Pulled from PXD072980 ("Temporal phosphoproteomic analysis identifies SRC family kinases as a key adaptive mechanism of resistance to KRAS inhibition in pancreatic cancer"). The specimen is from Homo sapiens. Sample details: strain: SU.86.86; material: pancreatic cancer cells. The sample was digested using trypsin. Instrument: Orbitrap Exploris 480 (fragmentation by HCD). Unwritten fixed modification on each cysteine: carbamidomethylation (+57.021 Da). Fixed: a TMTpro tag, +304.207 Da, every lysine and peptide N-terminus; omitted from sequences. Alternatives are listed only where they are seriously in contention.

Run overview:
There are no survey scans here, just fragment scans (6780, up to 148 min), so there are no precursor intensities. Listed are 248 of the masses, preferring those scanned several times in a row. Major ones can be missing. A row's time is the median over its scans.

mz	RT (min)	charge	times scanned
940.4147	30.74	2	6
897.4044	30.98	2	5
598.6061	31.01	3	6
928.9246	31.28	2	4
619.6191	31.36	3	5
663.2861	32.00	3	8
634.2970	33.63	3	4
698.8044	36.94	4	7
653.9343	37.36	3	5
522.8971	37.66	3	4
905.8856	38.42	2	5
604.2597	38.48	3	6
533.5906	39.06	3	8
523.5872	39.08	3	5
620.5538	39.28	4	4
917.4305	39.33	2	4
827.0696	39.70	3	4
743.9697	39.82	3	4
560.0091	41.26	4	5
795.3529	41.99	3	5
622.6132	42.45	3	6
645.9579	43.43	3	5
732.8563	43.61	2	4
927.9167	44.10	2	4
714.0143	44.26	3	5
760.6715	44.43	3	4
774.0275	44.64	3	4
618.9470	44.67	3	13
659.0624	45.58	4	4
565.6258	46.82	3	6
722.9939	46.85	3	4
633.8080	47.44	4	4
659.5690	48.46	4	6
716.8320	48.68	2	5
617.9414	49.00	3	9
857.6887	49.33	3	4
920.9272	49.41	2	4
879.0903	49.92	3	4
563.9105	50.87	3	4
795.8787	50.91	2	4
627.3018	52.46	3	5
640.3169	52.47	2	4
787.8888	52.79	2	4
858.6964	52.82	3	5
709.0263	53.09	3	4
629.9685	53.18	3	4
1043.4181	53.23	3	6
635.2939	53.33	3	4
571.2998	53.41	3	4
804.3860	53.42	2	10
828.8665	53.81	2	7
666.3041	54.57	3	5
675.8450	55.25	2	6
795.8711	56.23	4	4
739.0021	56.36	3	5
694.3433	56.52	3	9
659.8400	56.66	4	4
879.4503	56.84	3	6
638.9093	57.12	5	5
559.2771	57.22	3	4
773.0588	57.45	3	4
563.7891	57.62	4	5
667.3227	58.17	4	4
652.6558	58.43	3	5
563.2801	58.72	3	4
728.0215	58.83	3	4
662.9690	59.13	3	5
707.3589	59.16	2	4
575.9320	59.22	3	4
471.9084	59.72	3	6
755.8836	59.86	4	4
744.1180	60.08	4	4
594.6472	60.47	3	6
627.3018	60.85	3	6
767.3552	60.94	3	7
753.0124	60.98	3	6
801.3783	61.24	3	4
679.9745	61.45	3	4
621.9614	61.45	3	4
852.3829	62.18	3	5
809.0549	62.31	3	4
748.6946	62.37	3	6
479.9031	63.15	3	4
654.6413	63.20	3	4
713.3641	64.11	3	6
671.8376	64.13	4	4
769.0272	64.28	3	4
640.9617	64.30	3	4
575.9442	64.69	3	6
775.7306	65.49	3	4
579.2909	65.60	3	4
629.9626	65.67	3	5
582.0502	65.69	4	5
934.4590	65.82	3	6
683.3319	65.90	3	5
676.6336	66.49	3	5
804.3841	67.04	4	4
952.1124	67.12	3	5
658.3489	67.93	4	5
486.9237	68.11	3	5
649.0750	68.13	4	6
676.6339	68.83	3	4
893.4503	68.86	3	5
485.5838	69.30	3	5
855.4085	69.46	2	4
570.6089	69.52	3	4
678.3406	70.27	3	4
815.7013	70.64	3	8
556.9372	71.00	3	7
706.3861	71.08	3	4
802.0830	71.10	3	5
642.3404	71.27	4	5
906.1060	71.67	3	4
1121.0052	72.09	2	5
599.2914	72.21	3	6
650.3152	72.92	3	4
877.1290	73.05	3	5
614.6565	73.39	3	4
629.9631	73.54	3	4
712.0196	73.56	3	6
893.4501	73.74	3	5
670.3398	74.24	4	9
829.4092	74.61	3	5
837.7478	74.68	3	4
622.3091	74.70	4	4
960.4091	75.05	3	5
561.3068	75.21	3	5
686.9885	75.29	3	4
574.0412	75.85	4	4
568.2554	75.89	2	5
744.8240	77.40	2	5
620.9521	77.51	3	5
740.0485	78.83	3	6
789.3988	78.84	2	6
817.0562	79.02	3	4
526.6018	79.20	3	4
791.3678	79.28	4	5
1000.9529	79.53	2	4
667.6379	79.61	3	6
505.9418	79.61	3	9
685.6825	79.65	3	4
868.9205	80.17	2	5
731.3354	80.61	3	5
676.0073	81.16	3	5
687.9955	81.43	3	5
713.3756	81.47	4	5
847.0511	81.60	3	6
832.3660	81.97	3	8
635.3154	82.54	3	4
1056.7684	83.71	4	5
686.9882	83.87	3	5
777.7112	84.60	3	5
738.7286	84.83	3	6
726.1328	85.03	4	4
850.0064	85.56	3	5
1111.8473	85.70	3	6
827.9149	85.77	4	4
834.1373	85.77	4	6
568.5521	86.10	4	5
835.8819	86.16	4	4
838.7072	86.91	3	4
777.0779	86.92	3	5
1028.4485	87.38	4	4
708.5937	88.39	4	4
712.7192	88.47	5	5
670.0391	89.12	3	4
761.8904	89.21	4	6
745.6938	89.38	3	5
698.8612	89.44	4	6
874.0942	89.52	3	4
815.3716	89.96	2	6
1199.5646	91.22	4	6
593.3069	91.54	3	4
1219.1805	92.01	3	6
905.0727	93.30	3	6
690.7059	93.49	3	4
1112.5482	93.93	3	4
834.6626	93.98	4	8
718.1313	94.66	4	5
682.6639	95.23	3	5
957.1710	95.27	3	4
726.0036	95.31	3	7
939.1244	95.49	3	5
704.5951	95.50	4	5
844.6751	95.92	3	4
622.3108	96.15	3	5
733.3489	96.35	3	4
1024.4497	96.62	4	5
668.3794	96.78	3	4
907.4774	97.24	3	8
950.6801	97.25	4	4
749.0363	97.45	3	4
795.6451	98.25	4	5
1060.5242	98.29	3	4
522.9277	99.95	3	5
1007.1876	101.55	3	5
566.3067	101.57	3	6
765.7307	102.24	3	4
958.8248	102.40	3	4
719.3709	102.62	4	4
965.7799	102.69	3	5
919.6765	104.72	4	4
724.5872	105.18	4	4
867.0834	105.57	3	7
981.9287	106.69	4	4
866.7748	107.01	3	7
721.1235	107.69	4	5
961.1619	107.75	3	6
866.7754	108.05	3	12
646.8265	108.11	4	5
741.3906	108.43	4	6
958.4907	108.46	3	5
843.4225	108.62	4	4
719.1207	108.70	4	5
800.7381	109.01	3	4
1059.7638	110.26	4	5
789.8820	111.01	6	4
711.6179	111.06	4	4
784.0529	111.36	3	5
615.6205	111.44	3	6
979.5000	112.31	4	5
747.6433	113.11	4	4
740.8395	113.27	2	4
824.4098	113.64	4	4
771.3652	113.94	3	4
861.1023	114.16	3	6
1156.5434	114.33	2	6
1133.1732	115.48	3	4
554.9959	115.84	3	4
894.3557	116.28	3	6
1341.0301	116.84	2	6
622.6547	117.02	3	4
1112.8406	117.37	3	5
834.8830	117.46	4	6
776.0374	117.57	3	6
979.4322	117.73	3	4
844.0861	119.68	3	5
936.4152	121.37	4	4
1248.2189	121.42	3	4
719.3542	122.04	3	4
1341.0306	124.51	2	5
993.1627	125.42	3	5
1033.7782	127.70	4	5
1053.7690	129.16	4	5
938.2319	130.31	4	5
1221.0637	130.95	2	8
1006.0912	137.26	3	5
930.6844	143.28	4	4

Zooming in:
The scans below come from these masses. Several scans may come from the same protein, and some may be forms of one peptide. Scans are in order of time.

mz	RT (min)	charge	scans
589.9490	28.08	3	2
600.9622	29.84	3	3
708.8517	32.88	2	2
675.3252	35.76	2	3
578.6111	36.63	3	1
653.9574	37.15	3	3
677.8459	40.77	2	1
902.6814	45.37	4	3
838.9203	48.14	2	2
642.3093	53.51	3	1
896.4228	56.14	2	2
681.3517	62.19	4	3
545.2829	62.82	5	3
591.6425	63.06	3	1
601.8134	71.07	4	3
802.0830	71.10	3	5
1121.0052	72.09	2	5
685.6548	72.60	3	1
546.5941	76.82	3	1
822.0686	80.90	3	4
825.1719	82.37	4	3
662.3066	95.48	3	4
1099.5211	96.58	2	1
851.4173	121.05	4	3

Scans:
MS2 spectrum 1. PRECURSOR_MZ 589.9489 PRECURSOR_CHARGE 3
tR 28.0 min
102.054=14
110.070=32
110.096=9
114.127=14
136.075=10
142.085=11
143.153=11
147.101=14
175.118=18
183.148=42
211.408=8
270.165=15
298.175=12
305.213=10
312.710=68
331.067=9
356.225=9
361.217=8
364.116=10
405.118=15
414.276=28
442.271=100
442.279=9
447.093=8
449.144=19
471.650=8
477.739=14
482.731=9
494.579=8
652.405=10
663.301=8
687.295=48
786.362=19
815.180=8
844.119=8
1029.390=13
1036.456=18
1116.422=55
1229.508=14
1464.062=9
Peak identities:
m/z 110.070: imm(H)
m/z 136.075: imm(Y)
m/z 175.118: y1
m/z 270.165: b2(2+)
m/z 298.175: internal-PIS
m/z 305.213: whole tag
m/z 331.067: internal-SY(ph)
m/z 361.217: b4-H2O(2+)
m/z 414.276: a1
m/z 442.271: b1
m/z 482.731: b5-H2O(2+)
m/z 652.405: b3
m/z 687.295: y6
m/z 786.362: y7
m/z 1029.390: y8
m/z 1116.422: y9
m/z 1229.508: y10
Proposed peptide: HPISY(ph)VCSGAHR (confidence 99%)

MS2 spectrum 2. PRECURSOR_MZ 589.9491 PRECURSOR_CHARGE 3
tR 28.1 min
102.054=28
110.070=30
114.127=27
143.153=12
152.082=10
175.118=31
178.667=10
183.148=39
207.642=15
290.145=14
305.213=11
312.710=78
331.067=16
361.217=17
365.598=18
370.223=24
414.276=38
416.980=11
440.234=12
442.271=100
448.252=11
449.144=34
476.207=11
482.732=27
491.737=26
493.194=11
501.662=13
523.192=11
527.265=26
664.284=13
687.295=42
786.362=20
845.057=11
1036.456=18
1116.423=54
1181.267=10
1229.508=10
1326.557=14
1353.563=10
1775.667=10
Same precursor as scan 1 and at about the same time. Shared peaks include that scan's b1, y1, y6, y7, y9 and y10.
Peak identities:
m/z 110.070: imm(H)
m/z 175.118: y1
m/z 305.213: whole tag
m/z 331.067: internal-SY(ph)
m/z 361.217: b4-H2O(2+)
m/z 370.223: b4(2+)
m/z 414.276: a1
m/z 440.234: y4
m/z 442.271: b1
m/z 482.732: b5-H2O(2+)
m/z 491.737: b5(2+)
m/z 527.265: y5
m/z 687.295: y6
m/z 786.362: y7
m/z 1116.423: y9
m/z 1229.508: y10
m/z 1326.557: y11
Proposed peptide: HPISY(ph)VCSGAHR (confidence 99%)

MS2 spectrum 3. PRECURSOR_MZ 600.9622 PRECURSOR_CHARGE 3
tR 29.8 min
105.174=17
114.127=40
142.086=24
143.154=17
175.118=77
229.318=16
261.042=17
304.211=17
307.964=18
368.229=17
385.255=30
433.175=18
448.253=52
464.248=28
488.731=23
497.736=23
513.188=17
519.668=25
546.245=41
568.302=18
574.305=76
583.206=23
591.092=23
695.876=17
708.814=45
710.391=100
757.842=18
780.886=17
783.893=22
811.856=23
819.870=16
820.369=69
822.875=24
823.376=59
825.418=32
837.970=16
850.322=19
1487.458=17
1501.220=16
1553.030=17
Peak identities:
m/z 175.118: y1
m/z 368.229: y3-NH3
m/z 385.255: y3
m/z 488.731: b5(2+)
m/z 546.245: b6(2+)
m/z 568.302: precursor-H3PO4(3+)
m/z 708.814: b10(2+)
m/z 710.391: y7
m/z 825.418: y8
Proposed peptide: SQGY(ph)RDGPGNPLR (confidence 90%)

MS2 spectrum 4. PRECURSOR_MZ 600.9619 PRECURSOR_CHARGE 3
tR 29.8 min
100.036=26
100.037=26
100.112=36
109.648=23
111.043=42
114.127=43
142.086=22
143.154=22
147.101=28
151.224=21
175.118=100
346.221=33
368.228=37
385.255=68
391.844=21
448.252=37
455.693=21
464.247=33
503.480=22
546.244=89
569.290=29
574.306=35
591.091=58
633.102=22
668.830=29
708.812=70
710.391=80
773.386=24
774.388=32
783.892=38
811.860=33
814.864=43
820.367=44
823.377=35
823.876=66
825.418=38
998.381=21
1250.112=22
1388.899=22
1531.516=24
Same precursor as scan 3 and at about the same time. Shared peaks include scan 3's b6(2+), b10(2+), y1, y3, y7 and y8.
Peak identities:
m/z 175.118: y1
m/z 368.228: y3-NH3
m/z 385.255: y3
m/z 546.244: b6(2+)
m/z 708.812: b10(2+)
m/z 710.391: y7
m/z 825.418: y8
Proposed peptide: SQGY(ph)RDGPGNPLR (confidence 90%)

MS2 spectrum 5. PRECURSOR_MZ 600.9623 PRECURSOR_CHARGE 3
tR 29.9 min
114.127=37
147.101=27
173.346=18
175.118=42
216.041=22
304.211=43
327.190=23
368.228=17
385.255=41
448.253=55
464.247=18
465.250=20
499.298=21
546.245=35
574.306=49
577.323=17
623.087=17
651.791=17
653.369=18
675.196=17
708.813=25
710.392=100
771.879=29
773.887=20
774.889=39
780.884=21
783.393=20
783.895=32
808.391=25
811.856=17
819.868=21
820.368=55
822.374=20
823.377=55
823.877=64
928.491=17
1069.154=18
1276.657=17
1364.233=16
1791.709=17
Same precursor as scan 3 and at about the same time. Shared peaks include that scan's b6(2+), b10(2+), y1, y3 and y7.
Peak identities:
m/z 175.118: y1
m/z 216.041: imm(Y(ph))
m/z 327.190: y6(2+)
m/z 368.228: y3-NH3
m/z 385.255: y3
m/z 499.298: y4
m/z 546.245: b6(2+)
m/z 577.323: b3
m/z 651.791: b9(2+)
m/z 653.369: y6
m/z 708.813: b10(2+)
m/z 710.392: y7
m/z 808.391: y8-NH3
Proposed peptide: SQGY(ph)RDGPGNPLR (confidence 99%)

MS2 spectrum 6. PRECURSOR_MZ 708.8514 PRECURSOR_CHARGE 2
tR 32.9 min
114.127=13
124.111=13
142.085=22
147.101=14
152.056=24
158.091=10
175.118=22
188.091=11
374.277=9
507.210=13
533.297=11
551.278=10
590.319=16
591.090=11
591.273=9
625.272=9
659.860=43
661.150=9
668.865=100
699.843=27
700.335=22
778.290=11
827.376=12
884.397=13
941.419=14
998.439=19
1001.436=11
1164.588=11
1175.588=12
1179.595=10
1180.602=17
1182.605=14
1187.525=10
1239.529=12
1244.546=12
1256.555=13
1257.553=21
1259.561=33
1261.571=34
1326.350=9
Peak identities:
m/z 158.091: y1-NH3
m/z 175.118: y1
m/z 533.297: b3
m/z 590.319: b4
m/z 659.860: precursor-H3PO4(2+)
m/z 699.843: precursor-H2O(2+)
m/z 700.335: precursor-NH3(2+)
m/z 827.376: y6
m/z 884.397: y7
m/z 941.419: y8
m/z 998.439: y9
m/z 1001.436: b7
Proposed peptide: NGGGPAY(ph)QLR (confidence 99%)

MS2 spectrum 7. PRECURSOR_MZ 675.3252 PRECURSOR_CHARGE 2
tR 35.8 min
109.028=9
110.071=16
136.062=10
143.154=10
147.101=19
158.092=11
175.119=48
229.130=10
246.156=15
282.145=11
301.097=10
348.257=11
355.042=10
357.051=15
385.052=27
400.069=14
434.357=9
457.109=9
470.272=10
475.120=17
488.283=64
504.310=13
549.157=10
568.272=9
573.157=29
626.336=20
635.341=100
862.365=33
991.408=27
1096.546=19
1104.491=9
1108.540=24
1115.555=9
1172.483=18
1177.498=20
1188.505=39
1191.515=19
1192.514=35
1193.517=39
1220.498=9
Peak identities:
m/z 158.092: y1-NH3
m/z 175.119: y1
m/z 229.130: y2-NH3
m/z 246.156: y2
m/z 348.257: a1
m/z 470.272: y4-H2O
m/z 488.283: y4
m/z 504.310: b2
m/z 626.336: precursor-H3PO4(2+)
m/z 862.365: b4
m/z 991.408: b5
m/z 1104.491: b6
Proposed peptide: AQY(ph)DELAR (confidence 99%)

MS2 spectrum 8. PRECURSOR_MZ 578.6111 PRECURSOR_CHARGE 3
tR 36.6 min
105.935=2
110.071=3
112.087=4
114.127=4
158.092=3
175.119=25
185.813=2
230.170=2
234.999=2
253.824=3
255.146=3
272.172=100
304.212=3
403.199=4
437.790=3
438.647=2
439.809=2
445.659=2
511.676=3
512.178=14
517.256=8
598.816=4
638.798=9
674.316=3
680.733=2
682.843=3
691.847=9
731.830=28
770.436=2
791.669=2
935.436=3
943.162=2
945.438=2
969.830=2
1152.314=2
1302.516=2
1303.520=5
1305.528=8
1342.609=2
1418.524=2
Peak identities:
m/z 112.087: imm(R-NH3)
m/z 158.092: y1-NH3
m/z 175.119: y1
m/z 255.146: y2-NH3
m/z 272.172: y2
m/z 403.199: b3(2+)
m/z 517.256: b5(2+)
m/z 638.798: b8(2+)
m/z 674.316: b9(2+)
m/z 731.830: b10(2+)
Proposed peptide: TY(ph)RLDAGDADPR (confidence 98%)

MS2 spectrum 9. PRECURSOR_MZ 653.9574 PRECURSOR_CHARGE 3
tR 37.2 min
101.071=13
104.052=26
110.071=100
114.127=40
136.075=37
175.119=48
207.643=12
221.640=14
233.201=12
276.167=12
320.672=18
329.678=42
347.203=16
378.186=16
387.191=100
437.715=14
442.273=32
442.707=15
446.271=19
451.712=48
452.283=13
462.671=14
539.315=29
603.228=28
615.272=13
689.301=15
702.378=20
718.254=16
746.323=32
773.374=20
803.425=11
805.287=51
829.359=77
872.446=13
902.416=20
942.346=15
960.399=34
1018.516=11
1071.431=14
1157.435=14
Peak identities:
m/z 101.071: imm(Q)
m/z 110.071: imm(H)
m/z 136.075: imm(Y)
m/z 175.119: y1
m/z 452.283: b1
m/z 462.671: y7-H2O(2+)
m/z 539.315: b2
m/z 603.228: y4
m/z 702.378: b3
m/z 718.254: y5
m/z 803.425: b4
m/z 805.287: y6
m/z 872.446: b5-H2O
m/z 942.346: y7
m/z 1018.516: b6
m/z 1157.435: y9
Proposed peptide: FSYTSQHSDY(ph)GQR (confidence 99%)

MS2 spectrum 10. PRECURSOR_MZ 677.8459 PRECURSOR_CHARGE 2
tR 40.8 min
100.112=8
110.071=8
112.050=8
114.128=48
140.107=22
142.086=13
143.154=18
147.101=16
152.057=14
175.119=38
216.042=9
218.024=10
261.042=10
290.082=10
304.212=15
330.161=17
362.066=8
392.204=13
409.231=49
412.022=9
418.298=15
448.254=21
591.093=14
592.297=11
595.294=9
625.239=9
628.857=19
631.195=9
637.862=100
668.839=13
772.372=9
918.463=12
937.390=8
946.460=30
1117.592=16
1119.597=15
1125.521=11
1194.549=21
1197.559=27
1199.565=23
Peak identities:
m/z 110.071: imm(H)
m/z 175.119: y1
m/z 216.042: imm(Y(ph))
m/z 392.204: y3-NH3
m/z 409.231: y3
m/z 418.298: b1
m/z 595.294: y5
m/z 628.857: precursor-H3PO4(2+)
m/z 668.839: precursor-H2O(2+)
m/z 918.463: a5
m/z 937.390: y7
m/z 946.460: b5
Proposed peptide: LY(ph)VGEPHR (confidence 99%)

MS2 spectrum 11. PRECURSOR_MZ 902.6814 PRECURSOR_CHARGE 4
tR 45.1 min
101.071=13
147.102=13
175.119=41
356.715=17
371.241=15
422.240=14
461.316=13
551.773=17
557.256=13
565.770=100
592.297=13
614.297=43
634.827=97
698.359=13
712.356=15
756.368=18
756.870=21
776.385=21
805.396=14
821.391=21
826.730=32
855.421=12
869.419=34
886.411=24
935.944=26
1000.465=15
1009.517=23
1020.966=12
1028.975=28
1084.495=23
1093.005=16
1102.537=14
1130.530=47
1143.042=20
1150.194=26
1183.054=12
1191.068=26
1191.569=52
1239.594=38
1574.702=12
Peak identities:
m/z 101.071: imm(Q)
m/z 175.119: y1
m/z 356.715: y6(2+)
m/z 371.241: y3
m/z 422.240: internal-PPVQ
m/z 461.316: b1
m/z 557.256: b6-NH3(2+)
m/z 565.770: b6(2+)
m/z 614.297: b7(2+)
m/z 634.827: y12(2+)
m/z 712.356: b9(2+)
m/z 756.368: y15(2+)
m/z 756.870: y15(2+)+i
m/z 776.385: b10(2+)
m/z 826.730: y24(3+)
m/z 869.419: b12(2+)
m/z 886.411: y17(2+)
m/z 935.944: y18(2+)
m/z 1000.465: y19(2+)
m/z 1009.517: y10-NH3
m/z 1028.975: y20(2+)
m/z 1084.495: y21-NH3(2+)
m/z 1093.005: y21(2+)
m/z 1102.537: a6
m/z 1130.530: b6
m/z 1191.068: y23(2+)
m/z 1191.569: y23(2+)+i
m/z 1239.594: y24(2+)
Proposed peptide: RPQY(ph)SNPPVQGEVMEGADNQGAGEQGRPVR (confidence 90%)

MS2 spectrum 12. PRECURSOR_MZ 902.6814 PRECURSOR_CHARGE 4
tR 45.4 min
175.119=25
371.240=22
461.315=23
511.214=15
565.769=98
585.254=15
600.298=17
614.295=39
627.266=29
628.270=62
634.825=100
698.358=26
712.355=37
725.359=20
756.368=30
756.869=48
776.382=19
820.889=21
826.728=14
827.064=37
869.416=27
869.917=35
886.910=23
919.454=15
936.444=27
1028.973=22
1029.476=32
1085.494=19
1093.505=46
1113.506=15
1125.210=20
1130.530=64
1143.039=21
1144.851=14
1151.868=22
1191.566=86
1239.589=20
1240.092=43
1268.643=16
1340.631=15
Same precursor as scan 11 and at about the same time. The peaks in common include scan 11's b12(2+), y1, y3, y12(2+), y15(2+), y20(2+), y24(2+) and y24(3+).
Peak identities:
m/z 175.119: y1
m/z 371.240: y3
m/z 461.315: b1
m/z 565.769: b6(2+)
m/z 614.295: b7(2+)
m/z 634.825: y12(2+)
m/z 712.355: b9(2+)
m/z 756.368: y15(2+)
m/z 756.869: y15(2+)+i
m/z 776.382: b10(2+)
m/z 820.889: y16(2+)
m/z 826.728: y24(3+)
m/z 827.064: y24(3+)+i
m/z 869.416: b12(2+)
m/z 869.917: b12(2+)+i
m/z 1028.973: y20(2+)
m/z 1029.476: y20(2+)+i
m/z 1113.506: b6-NH3
m/z 1130.530: b6
m/z 1239.589: y24(2+)
m/z 1240.092: y24(2+)+i
m/z 1268.643: y12
Proposed peptide: RPQY(ph)SNPPVQGEVMEGADNQGAGEQGRPVR (confidence 90%)

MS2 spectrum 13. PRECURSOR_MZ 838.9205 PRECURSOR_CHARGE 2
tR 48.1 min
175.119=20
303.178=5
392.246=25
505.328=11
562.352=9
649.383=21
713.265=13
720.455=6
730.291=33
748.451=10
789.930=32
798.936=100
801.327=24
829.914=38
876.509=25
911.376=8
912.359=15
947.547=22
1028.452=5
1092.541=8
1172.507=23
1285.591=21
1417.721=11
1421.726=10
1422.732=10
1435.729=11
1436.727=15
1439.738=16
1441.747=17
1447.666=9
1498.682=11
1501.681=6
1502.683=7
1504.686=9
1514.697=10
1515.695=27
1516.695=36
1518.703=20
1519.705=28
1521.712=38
Peak identities:
m/z 175.119: y1
m/z 303.178: y3
m/z 392.246: b1
m/z 505.328: b2
m/z 562.352: b3
m/z 649.383: b4
m/z 713.265: y6-NH3
m/z 720.455: a5
m/z 730.291: y6
m/z 748.451: b5
m/z 789.930: precursor-H3PO4(2+)
m/z 801.327: y7
m/z 829.914: precursor-H2O(2+)
m/z 876.509: b6
m/z 911.376: y8-H2O
m/z 912.359: y8-NH3
m/z 947.547: b7
m/z 1028.452: y9
m/z 1172.507: y11
m/z 1285.591: y12
Proposed peptide: SLGSVQAPSY(ph)GAR (confidence 99%)

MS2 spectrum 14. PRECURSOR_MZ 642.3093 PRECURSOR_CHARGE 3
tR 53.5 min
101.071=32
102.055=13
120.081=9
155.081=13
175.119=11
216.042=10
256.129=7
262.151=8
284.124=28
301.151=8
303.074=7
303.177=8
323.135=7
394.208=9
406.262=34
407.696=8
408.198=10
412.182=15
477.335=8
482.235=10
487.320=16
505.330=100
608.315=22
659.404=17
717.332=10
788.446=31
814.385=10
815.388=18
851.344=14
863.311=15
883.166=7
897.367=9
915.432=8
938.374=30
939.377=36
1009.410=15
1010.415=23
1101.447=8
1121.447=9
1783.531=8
Peak identities:
m/z 101.071: imm(Q)
m/z 102.055: imm(E)
m/z 120.081: imm(F)
m/z 155.081: internal-PG
m/z 175.119: y1
m/z 216.042: imm(Y(ph))
m/z 284.124: internal-PGE
m/z 303.177: y2
m/z 406.262: b1
m/z 412.182: internal-PGEQ
m/z 477.335: a2
m/z 487.320: b2-H2O
m/z 505.330: b2
m/z 608.315: y5
m/z 659.404: b4
m/z 788.446: b5
m/z 851.344: y6
m/z 938.374: y7
m/z 1009.410: y8
Proposed peptide: TVPGEQASY(ph)GTFQR (confidence 99%)

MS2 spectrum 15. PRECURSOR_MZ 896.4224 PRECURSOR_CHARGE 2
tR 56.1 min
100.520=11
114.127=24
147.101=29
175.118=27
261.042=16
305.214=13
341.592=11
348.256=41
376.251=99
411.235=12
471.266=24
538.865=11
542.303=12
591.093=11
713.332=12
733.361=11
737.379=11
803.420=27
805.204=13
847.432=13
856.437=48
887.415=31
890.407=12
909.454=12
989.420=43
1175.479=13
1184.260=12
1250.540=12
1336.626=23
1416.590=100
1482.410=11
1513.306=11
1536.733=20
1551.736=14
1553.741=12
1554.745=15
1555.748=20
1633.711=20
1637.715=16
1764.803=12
Peak identities:
m/z 175.118: y1
m/z 305.214: whole tag
m/z 348.256: a1
m/z 376.251: b1
m/z 471.266: y5
m/z 542.303: y6
m/z 803.420: b6
m/z 847.432: precursor-H3PO4(2+)
m/z 887.415: precursor-H2O(2+)
m/z 989.420: y9
m/z 1175.479: y11
m/z 1250.540: b9
m/z 1416.590: y14
Proposed peptide: APGSADY(ph)GFAPAAGR (confidence 90%)

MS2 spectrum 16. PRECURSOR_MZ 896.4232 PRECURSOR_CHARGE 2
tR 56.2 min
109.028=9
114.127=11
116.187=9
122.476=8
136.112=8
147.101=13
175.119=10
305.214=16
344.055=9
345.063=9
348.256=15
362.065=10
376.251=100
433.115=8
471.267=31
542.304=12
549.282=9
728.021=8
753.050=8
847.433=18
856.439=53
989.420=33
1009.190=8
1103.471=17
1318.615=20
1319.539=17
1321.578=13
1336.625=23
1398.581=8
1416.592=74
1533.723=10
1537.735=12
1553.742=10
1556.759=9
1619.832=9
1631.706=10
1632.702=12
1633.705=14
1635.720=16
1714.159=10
Same precursor as scan 15 and at about the same time. Recurring here: scan 15's b1, y1, y5, y6, y9 and y14.
Peak identities:
m/z 175.119: y1
m/z 305.214: whole tag
m/z 348.256: a1
m/z 376.251: b1
m/z 471.267: y5
m/z 542.304: y6
m/z 847.433: precursor-H3PO4(2+)
m/z 989.420: y9
m/z 1103.471: b8
m/z 1319.539: y13
m/z 1321.578: b10
m/z 1398.581: y14-H2O
m/z 1416.592: y14
Proposed peptide: APGSADY(ph)GFAPAAGR (confidence 99%)

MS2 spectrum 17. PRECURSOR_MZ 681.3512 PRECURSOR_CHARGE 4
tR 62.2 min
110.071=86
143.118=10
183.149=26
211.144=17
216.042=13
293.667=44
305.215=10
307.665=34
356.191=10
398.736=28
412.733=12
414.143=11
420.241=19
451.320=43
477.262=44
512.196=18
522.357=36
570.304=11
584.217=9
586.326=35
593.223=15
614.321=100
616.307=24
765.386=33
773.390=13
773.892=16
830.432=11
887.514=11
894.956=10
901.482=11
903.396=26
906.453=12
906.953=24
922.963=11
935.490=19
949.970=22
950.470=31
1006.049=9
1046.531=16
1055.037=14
Peak identities:
m/z 110.071: imm(H)
m/z 183.149: internal-PL-CO
m/z 211.144: internal-PL
m/z 216.042: imm(Y(ph))
m/z 305.215: whole tag
m/z 307.665: b3(2+)
m/z 356.191: b4(2+)
m/z 412.733: b5(2+)
m/z 414.143: internal-GLY(ph)
m/z 420.241: b1
m/z 451.320: y1
m/z 477.262: b2
m/z 522.357: y2
m/z 586.326: a3
m/z 614.321: b3
m/z 765.386: y3
m/z 773.390: b11(2+)
m/z 773.892: b11(2+)+i
m/z 906.453: y12(2+)
m/z 906.953: y12(2+)+i
m/z 922.963: b14(2+)
m/z 935.490: y5
m/z 949.970: y13(2+)
m/z 950.470: y13(2+)+i
m/z 1046.531: y6-H2O
m/z 1055.037: y15(2+)
Proposed peptide: DGHPLSPERDHLEGLY(ph)AK (confidence 99%)

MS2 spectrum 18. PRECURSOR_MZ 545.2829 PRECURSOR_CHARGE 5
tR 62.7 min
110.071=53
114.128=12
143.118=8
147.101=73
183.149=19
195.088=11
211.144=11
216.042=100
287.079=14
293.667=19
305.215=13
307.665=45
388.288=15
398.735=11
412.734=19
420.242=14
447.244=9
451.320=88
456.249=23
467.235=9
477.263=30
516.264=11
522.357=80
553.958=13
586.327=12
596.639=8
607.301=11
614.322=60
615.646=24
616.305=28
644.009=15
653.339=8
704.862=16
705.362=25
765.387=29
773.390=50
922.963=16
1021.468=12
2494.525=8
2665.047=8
The same neutral mass as scan 17, at another charge and at about the same time. Shared peaks include that scan's b3, b3(2+), b5(2+), b11(2+), b14(2+), y1, y2 and y3.
Peak identities:
m/z 110.071: imm(H)
m/z 183.149: internal-PL-CO
m/z 195.088: internal-GH
m/z 211.144: internal-PL
m/z 216.042: imm(Y(ph))
m/z 305.215: whole tag
m/z 307.665: b3(2+)
m/z 412.734: b5(2+)
m/z 420.242: b1
m/z 447.244: b6-H2O(2+)
m/z 451.320: y1
m/z 456.249: b6(2+)
m/z 477.263: b2
m/z 522.357: y2
m/z 586.327: a3
m/z 596.639: b13(3+)
m/z 614.322: b3
m/z 615.646: b14(3+)
m/z 653.339: b15(3+)
m/z 704.862: b10(2+)
m/z 705.362: b10(2+)+i
m/z 765.387: y3
m/z 773.390: b11(2+)
m/z 922.963: b14(2+)
Proposed peptide: DGHPLSPERDHLEGLY(ph)AK (confidence 99%)

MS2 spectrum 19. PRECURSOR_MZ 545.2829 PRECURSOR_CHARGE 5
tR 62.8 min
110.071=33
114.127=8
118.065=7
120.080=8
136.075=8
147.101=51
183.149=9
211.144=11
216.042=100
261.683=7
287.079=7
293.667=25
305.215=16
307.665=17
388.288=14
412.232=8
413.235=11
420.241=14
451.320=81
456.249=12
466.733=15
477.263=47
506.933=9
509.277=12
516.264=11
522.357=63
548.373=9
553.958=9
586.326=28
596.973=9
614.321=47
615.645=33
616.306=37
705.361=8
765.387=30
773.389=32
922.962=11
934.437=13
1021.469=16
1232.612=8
Same precursor as scan 18 and at about the same time. Shared peaks include scan 18's b3(2+), b6(2+), b11(2+), b14(2+), b14(3+), y1, y2 and y3.
Peak identities:
m/z 110.071: imm(H)
m/z 136.075: imm(Y)
m/z 183.149: internal-PL-CO
m/z 211.144: internal-PL
m/z 216.042: imm(Y(ph))
m/z 261.683: y2(2+)
m/z 305.215: whole tag
m/z 307.665: b3(2+)
m/z 420.241: b1
m/z 451.320: y1
m/z 456.249: b6(2+)
m/z 477.263: b2
m/z 522.357: y2
m/z 586.326: a3
m/z 614.321: b3
m/z 615.645: b14(3+)
m/z 765.387: y3
m/z 773.389: b11(2+)
m/z 922.962: b14(2+)
Proposed peptide: DGHPLSPERDHLEGLY(ph)AK (confidence 99%)

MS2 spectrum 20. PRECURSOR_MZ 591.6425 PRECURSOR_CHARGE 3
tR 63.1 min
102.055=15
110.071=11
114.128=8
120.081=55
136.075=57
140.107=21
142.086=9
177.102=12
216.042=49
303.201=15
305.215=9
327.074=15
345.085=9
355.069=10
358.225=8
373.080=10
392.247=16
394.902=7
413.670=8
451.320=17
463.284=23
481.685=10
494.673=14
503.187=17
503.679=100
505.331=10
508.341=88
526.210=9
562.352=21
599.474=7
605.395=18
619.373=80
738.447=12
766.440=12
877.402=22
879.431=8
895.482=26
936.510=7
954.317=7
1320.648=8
Peak identities:
m/z 102.055: imm(E)
m/z 136.075: imm(Y)
m/z 216.042: imm(Y(ph))
m/z 303.201: y3(2+)
m/z 305.215: whole tag
m/z 392.247: b1
m/z 451.320: y1
m/z 505.331: b2
m/z 508.341: y2
m/z 605.395: y3
m/z 877.402: b4
Proposed peptide: SIY(ph)EYQPGK (confidence 99%)

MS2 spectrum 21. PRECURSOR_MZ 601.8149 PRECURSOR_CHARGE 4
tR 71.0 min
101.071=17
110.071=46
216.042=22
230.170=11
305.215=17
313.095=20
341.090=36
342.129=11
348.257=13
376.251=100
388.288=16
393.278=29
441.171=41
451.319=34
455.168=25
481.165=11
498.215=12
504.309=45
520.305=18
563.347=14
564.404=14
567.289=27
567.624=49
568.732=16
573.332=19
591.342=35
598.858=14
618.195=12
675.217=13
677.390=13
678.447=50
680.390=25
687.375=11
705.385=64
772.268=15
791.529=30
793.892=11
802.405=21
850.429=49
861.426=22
Peak identities:
m/z 101.071: imm(Q)
m/z 110.071: imm(H)
m/z 216.042: imm(Y(ph))
m/z 305.215: whole tag
m/z 313.095: internal-PY(ph)-CO
m/z 341.090: internal-PY(ph)
m/z 348.257: a1
m/z 376.251: b1
m/z 451.319: y1
m/z 504.309: b2
m/z 563.347: a3
m/z 564.404: y2
m/z 567.289: y11(3+)
m/z 567.624: y11(3+)+i
m/z 573.332: b3-H2O
m/z 591.342: b3
m/z 598.858: y8(2+)
m/z 618.195: internal-NPY(ph)Y
m/z 675.217: internal-PY(ph)YNG
m/z 677.390: a4
m/z 678.447: y3
m/z 680.390: y9(2+)
m/z 687.375: b4-H2O
m/z 705.385: b4
m/z 772.268: internal-PY(ph)YNGP
m/z 791.529: y4
m/z 850.429: y11(2+)
Proposed peptide: AQSNPY(ph)YNGPHLNLK (confidence 70%) or AQSNPYY(ph)NGPHLNLK (confidence 25%)

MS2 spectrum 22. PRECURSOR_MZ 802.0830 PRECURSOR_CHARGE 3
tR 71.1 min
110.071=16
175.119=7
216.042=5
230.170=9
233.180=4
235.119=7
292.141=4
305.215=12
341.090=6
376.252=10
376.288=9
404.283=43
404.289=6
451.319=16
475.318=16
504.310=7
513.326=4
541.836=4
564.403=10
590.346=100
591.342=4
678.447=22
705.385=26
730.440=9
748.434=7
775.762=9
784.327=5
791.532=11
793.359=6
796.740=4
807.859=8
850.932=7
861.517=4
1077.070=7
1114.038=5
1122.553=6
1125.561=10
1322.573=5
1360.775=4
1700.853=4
Peak identities:
m/z 110.071: imm(H)
m/z 216.042: imm(Y(ph))
m/z 235.119: internal-PH
m/z 292.141: internal-GPH
m/z 305.215: whole tag
m/z 341.090: internal-PY(ph)
m/z 376.252: b1
m/z 451.319: y1
m/z 504.310: b2
m/z 513.326: y6(2+)
m/z 541.836: y7(2+)
m/z 564.403: y2
m/z 590.346: y8-NH3(2+)
m/z 591.342: b3
m/z 678.447: y3
m/z 705.385: b4
m/z 791.532: y4
m/z 1322.573: b8
Proposed peptide: AQSNPY(ph)YNGPHLNLK (confidence 60%) or AQSNPYY(ph)NGPHLNLK (confidence 40%)

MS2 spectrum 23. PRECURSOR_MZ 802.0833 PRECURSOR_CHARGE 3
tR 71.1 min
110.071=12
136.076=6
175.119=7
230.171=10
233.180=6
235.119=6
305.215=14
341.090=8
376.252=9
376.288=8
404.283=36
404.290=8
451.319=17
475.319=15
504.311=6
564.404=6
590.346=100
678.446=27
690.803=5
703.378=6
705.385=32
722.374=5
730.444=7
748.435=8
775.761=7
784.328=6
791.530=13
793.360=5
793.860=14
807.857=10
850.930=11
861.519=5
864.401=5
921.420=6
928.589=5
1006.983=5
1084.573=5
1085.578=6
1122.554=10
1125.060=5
Peak identities:
m/z 110.071: imm(H)
m/z 136.076: imm(Y)
m/z 235.119: internal-PH
m/z 305.215: whole tag
m/z 341.090: internal-PY(ph)
m/z 376.252: b1
m/z 451.319: y1
m/z 504.311: b2
m/z 564.404: y2
m/z 590.346: y8-NH3(2+)
m/z 678.446: y3
m/z 705.385: b4
m/z 791.530: y4
m/z 928.589: y5
Proposed peptide: AQSNPY(ph)YNGPHLNLK (confidence 50%) or AQSNPYY(ph)NGPHLNLK (confidence 45%)

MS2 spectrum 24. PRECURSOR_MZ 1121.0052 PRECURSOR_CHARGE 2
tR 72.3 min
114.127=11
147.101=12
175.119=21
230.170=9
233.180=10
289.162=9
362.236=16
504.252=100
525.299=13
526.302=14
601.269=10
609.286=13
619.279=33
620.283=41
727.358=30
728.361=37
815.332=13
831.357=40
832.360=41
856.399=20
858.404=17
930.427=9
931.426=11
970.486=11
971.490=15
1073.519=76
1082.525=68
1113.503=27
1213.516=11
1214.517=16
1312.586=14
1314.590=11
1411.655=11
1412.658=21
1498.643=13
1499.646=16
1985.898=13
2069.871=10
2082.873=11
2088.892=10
Peak identities:
m/z 175.119: y1
m/z 289.162: y2
m/z 362.236: b1
m/z 504.252: y4
m/z 525.299: b2
m/z 601.269: y5-H2O
m/z 619.279: y5
m/z 727.358: b4
m/z 831.357: y7
m/z 832.360: y7+i
m/z 856.399: b5
m/z 930.427: y8
Proposed peptide: GYSDEIY(ph)VVPDDSQNR (confidence 99%)

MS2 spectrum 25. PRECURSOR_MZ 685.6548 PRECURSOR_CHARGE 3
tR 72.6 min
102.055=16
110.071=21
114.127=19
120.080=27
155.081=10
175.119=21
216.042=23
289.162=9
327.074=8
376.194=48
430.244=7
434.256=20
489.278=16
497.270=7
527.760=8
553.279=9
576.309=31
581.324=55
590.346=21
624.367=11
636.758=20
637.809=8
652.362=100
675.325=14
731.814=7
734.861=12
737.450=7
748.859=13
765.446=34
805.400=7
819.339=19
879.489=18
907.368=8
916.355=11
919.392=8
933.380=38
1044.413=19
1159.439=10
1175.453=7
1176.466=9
Peak identities:
m/z 102.055: imm(E)
m/z 120.080: imm(F)
m/z 175.119: y1
m/z 216.042: imm(Y(ph))
m/z 289.162: y2
m/z 376.194: y3
m/z 434.256: b1
m/z 489.278: y4
m/z 576.309: y5
m/z 581.324: b2
m/z 624.367: a3
m/z 636.758: y10-H2O(2+)
m/z 652.362: b3
m/z 737.450: a4
m/z 765.446: b4
m/z 819.339: y6
m/z 879.489: b5
m/z 916.355: y7-NH3
m/z 933.380: y7
m/z 1044.413: y8-H2O
m/z 1159.439: y9-NH3
m/z 1176.466: y9
Proposed peptide: EFALNNENY(ph)SLSNR (confidence 99%)

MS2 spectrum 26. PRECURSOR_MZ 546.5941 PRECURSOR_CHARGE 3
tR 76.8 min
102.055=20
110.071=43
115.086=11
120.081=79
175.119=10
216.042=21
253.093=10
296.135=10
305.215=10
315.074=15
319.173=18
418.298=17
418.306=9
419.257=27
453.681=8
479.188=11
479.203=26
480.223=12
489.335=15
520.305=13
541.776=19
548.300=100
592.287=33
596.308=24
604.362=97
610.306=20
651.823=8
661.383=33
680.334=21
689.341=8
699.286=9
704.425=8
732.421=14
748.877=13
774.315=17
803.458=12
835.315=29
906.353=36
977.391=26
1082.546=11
Peak identities:
m/z 102.055: imm(E)
m/z 175.119: y1
m/z 216.042: imm(Y(ph))
m/z 305.215: whole tag
m/z 315.074: internal-AY(ph)
m/z 319.173: y3
m/z 419.257: b1
m/z 453.681: y7(2+)
m/z 479.203: y4
m/z 520.305: a2
m/z 548.300: b2
m/z 592.287: y5
m/z 661.383: b3
m/z 704.425: a4
m/z 732.421: b4
m/z 803.458: b5
m/z 835.315: y6
m/z 906.353: y7
m/z 977.391: y8
Proposed peptide: NELAAY(ph)LCGSR (confidence 99%)

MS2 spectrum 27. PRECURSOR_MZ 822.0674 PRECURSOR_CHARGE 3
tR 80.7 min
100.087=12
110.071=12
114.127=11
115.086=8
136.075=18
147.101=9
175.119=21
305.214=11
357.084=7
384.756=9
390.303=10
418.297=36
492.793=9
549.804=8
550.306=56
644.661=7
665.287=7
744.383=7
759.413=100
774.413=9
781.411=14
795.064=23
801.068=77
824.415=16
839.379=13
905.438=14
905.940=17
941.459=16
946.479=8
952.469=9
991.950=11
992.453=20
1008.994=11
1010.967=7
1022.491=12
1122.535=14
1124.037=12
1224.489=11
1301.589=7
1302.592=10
Peak identities:
m/z 136.075: imm(Y)
m/z 175.119: y1
m/z 305.214: whole tag
m/z 384.756: b4(2+)
m/z 390.303: a1
m/z 418.297: b1
m/z 492.793: b6(2+)
m/z 550.306: b7(2+)
m/z 781.411: b11(2+)
m/z 839.379: y7-CH4SO
m/z 1022.491: b15(2+)
m/z 1301.589: y11-CH4SO
m/z 1302.592: y11-CH4SO+i
Proposed peptide: LPPRSEDIYADPAAY(ph)VM(ox)R (confidence 60%) or LPPRSEDIY(ph)ADPAAYVM(ox)R (confidence 30%)

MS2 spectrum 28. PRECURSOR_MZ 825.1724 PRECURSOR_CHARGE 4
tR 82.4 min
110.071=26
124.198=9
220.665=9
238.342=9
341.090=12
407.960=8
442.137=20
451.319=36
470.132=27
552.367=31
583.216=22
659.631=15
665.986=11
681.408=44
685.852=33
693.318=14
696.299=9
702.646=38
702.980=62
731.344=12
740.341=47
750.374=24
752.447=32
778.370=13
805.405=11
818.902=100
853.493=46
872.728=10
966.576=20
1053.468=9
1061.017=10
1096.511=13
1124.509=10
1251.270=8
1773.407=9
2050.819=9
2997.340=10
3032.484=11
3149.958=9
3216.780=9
Peak identities:
m/z 110.071: imm(H)
m/z 341.090: internal-PY(ph)
m/z 451.319: y1
m/z 470.132: internal-PY(ph)E
m/z 552.367: y2
m/z 583.216: internal-PY(ph)EL
m/z 659.631: b14(3+)
m/z 681.408: y3
m/z 685.852: b10(2+)
m/z 696.299: internal-PY(ph)ELL
m/z 702.646: b15(3+)
m/z 702.980: b15(3+)+i
m/z 740.341: b16(3+)
m/z 750.374: b11(2+)
m/z 752.447: y4
m/z 818.902: b12(2+)
m/z 853.493: y5
m/z 966.576: y6
m/z 1053.468: b15(2+)
Proposed peptide: IHGSAAREEDEHPY(ph)ELLLTAETK (confidence 99%)

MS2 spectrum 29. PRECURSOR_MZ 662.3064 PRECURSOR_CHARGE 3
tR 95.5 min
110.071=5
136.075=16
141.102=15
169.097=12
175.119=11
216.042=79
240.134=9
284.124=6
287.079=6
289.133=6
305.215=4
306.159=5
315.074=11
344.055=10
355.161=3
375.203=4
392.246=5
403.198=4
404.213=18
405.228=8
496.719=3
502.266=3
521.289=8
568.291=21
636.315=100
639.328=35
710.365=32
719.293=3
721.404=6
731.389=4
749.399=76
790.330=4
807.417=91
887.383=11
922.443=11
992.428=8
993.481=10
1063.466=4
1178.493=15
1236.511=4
Peak identities:
m/z 136.075: imm(Y)
m/z 141.102: internal-PA-CO
m/z 169.097: internal-PA
m/z 175.119: y1
m/z 216.042: imm(Y(ph))
m/z 240.134: internal-PAA
m/z 284.124: internal-ADP
m/z 287.079: internal-Y(ph)A-CO
m/z 289.133: y2-NH3
m/z 305.215: whole tag
m/z 306.159: y2
m/z 315.074: internal-Y(ph)A
m/z 355.161: internal-ADPA
m/z 392.246: b1
m/z 403.198: internal-PAAY
m/z 404.213: y7(2+)
m/z 405.228: y3
m/z 502.266: internal-PAAYV
m/z 521.289: b2
m/z 568.291: y4
m/z 636.315: b3
m/z 639.328: y5
m/z 710.365: y6
m/z 721.404: a4
m/z 731.389: b4-H2O
m/z 749.399: b4
m/z 807.417: y7
m/z 922.443: y8
m/z 992.428: b5
m/z 993.481: y9
m/z 1063.466: b6
m/z 1178.493: b7
m/z 1236.511: y10
Proposed peptide: SEDIY(ph)ADPAAYVMR (confidence 99%)

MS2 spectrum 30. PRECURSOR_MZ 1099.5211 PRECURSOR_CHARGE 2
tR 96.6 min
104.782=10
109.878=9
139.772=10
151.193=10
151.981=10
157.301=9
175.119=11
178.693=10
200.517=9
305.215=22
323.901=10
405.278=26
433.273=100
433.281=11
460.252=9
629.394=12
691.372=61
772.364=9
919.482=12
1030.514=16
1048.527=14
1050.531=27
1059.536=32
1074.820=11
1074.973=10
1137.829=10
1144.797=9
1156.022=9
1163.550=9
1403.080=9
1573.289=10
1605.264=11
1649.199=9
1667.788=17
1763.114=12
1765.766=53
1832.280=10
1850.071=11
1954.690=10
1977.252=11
Peak identities:
m/z 175.119: y1
m/z 305.215: whole tag
m/z 405.278: a1
m/z 433.273: b1
m/z 629.394: b3
m/z 691.372: y7
m/z 919.482: y9
m/z 1030.514: y10-H2O
m/z 1048.527: y10
m/z 1050.531: precursor-H3PO4(2+)
m/z 1163.550: y11
m/z 1765.766: y15
Proposed peptide: QPVYY(ph)DELDAASSSLR (confidence 50%) or QPVY(ph)YDELDAASSSLR (confidence 40%)

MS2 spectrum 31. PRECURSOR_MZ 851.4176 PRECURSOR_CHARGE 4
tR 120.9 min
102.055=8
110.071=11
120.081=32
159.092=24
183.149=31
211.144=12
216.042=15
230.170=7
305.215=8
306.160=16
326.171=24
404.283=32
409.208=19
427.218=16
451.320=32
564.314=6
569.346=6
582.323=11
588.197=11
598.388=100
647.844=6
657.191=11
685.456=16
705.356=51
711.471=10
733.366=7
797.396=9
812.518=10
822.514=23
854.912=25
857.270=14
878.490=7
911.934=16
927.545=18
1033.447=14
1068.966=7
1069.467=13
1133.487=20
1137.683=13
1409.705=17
Peak identities:
m/z 102.055: imm(E)
m/z 110.071: imm(H)
m/z 120.081: imm(F)
m/z 183.149: internal-PL-CO
m/z 211.144: internal-PL
m/z 216.042: imm(Y(ph))
m/z 305.215: whole tag
m/z 326.171: internal-PID
m/z 404.283: b1
m/z 427.218: internal-PIDT
m/z 451.320: y1
m/z 569.346: y7(2+)
m/z 582.323: b8(2+)
m/z 588.197: internal-PEDMD
m/z 598.388: y2
m/z 647.844: b9(2+)
m/z 657.191: internal-PSDNY(ph)
m/z 685.456: b4
m/z 705.356: b10(2+)
m/z 711.471: y3
m/z 797.396: b12(2+)
m/z 812.518: y4
m/z 822.514: b5
m/z 854.912: b13(2+)
m/z 911.934: b14(2+)
m/z 927.545: y5
m/z 1033.447: b15(2+)
m/z 1068.966: b16(2+)
m/z 1069.467: b16(2+)+i
m/z 1133.487: b17(2+)
m/z 1137.683: y7
m/z 1409.705: b10
Proposed peptide: VPLAHPEDMDPSDNY(ph)AEPIDTIFK (confidence 99%)

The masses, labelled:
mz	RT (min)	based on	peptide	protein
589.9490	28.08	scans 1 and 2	HPISY(ph)VCSGAHR	C6orf132
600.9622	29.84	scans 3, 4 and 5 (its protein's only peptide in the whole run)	SQGY(ph)RDGPGNPLR	USP7 (rests on one peptide)
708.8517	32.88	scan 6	NGGGPAY(ph)QLR	PLEKHA6
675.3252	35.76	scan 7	AQY(ph)DELAR	KRT18 (or a close relative)
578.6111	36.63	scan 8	TY(ph)RLDAGDADPR	MISP
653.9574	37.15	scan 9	FSYTSQHSDY(ph)GQR	KIRREL1
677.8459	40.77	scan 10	LY(ph)VGEPHR	C6orf132
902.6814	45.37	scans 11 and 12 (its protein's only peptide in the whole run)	RPQY(ph)SNPPVQGEVMEGADNQGAGEQGRPVR	YBX1 (rests on one peptide)
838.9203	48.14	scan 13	SLGSVQAPSY(ph)GAR	KRT18 (or a close relative)
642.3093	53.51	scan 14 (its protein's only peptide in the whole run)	TVPGEQASY(ph)GTFQR	USP43 (rests on one peptide)
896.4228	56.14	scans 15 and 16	APGSADY(ph)GFAPAAGR	C6orf132
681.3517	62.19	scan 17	DGHPLSPERDHLEGLY(ph)AK	PARD3B
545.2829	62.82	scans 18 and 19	DGHPLSPERDHLEGLY(ph)AK	PARD3B
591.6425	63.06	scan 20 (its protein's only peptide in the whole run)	SIY(ph)EYQPGK	SORBS1 (rests on one peptide)
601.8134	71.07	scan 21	AQSNPY(ph)YNGPHLNLK (site uncertain)	LMO7
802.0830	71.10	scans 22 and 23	AQSNPY(ph)YNGPHLNLK (site uncertain)	LMO7
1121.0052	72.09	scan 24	GYSDEIY(ph)VVPDDSQNR	ARHGAP5
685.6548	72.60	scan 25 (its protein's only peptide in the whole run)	EFALNNENY(ph)SLSNR	LUZP1 (rests on one peptide)
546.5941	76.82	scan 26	NELAAY(ph)LCGSR	C6orf132
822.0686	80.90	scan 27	LPPRSEDIYADPAAY(ph)VM(ox)R (site uncertain)	PLEKHA6
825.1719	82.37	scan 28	IHGSAAREEDEHPY(ph)ELLLTAETK	ANKS1A
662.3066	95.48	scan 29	SEDIY(ph)ADPAAYVMR	PLEKHA6
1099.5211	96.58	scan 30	QPVYY(ph)DELDAASSSLR (site uncertain)	PLEKHA6
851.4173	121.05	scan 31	VPLAHPEDMDPSDNY(ph)AEPIDTIFK	ARHGAP5

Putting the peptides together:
- Scans 1, 2, 10, 15, 16 and 26: 4 peptides of Uncharacterized protein C6orf132 (C6orf132, Q5T0Z8). These scans cover residues 472-482, 1066-1073, 1136-1150 and 1173-1184 of its 1188 residues.
- Scans 6, 27, 29 and 30: 4 peptides of Pleckstrin homology domain-containing family A member 6 (PLEKHA6, Q9Y2H5). These scans cover residues 398-407, 430-445 and 484-501 of its 1048 residues.
- Scans 7 and 13: 2 peptides of Keratin, type I cytoskeletal 18 (KRT18, P05783). These scans cover residues 15-27 and 254-261 of its 430 residues.
- Scans 24 and 31: 2 peptides of Rho GTPase-activating protein 5 (ARHGAP5, Q13017). These scans cover residues 1077-1100 and 1103-1118 of its 1502 residues.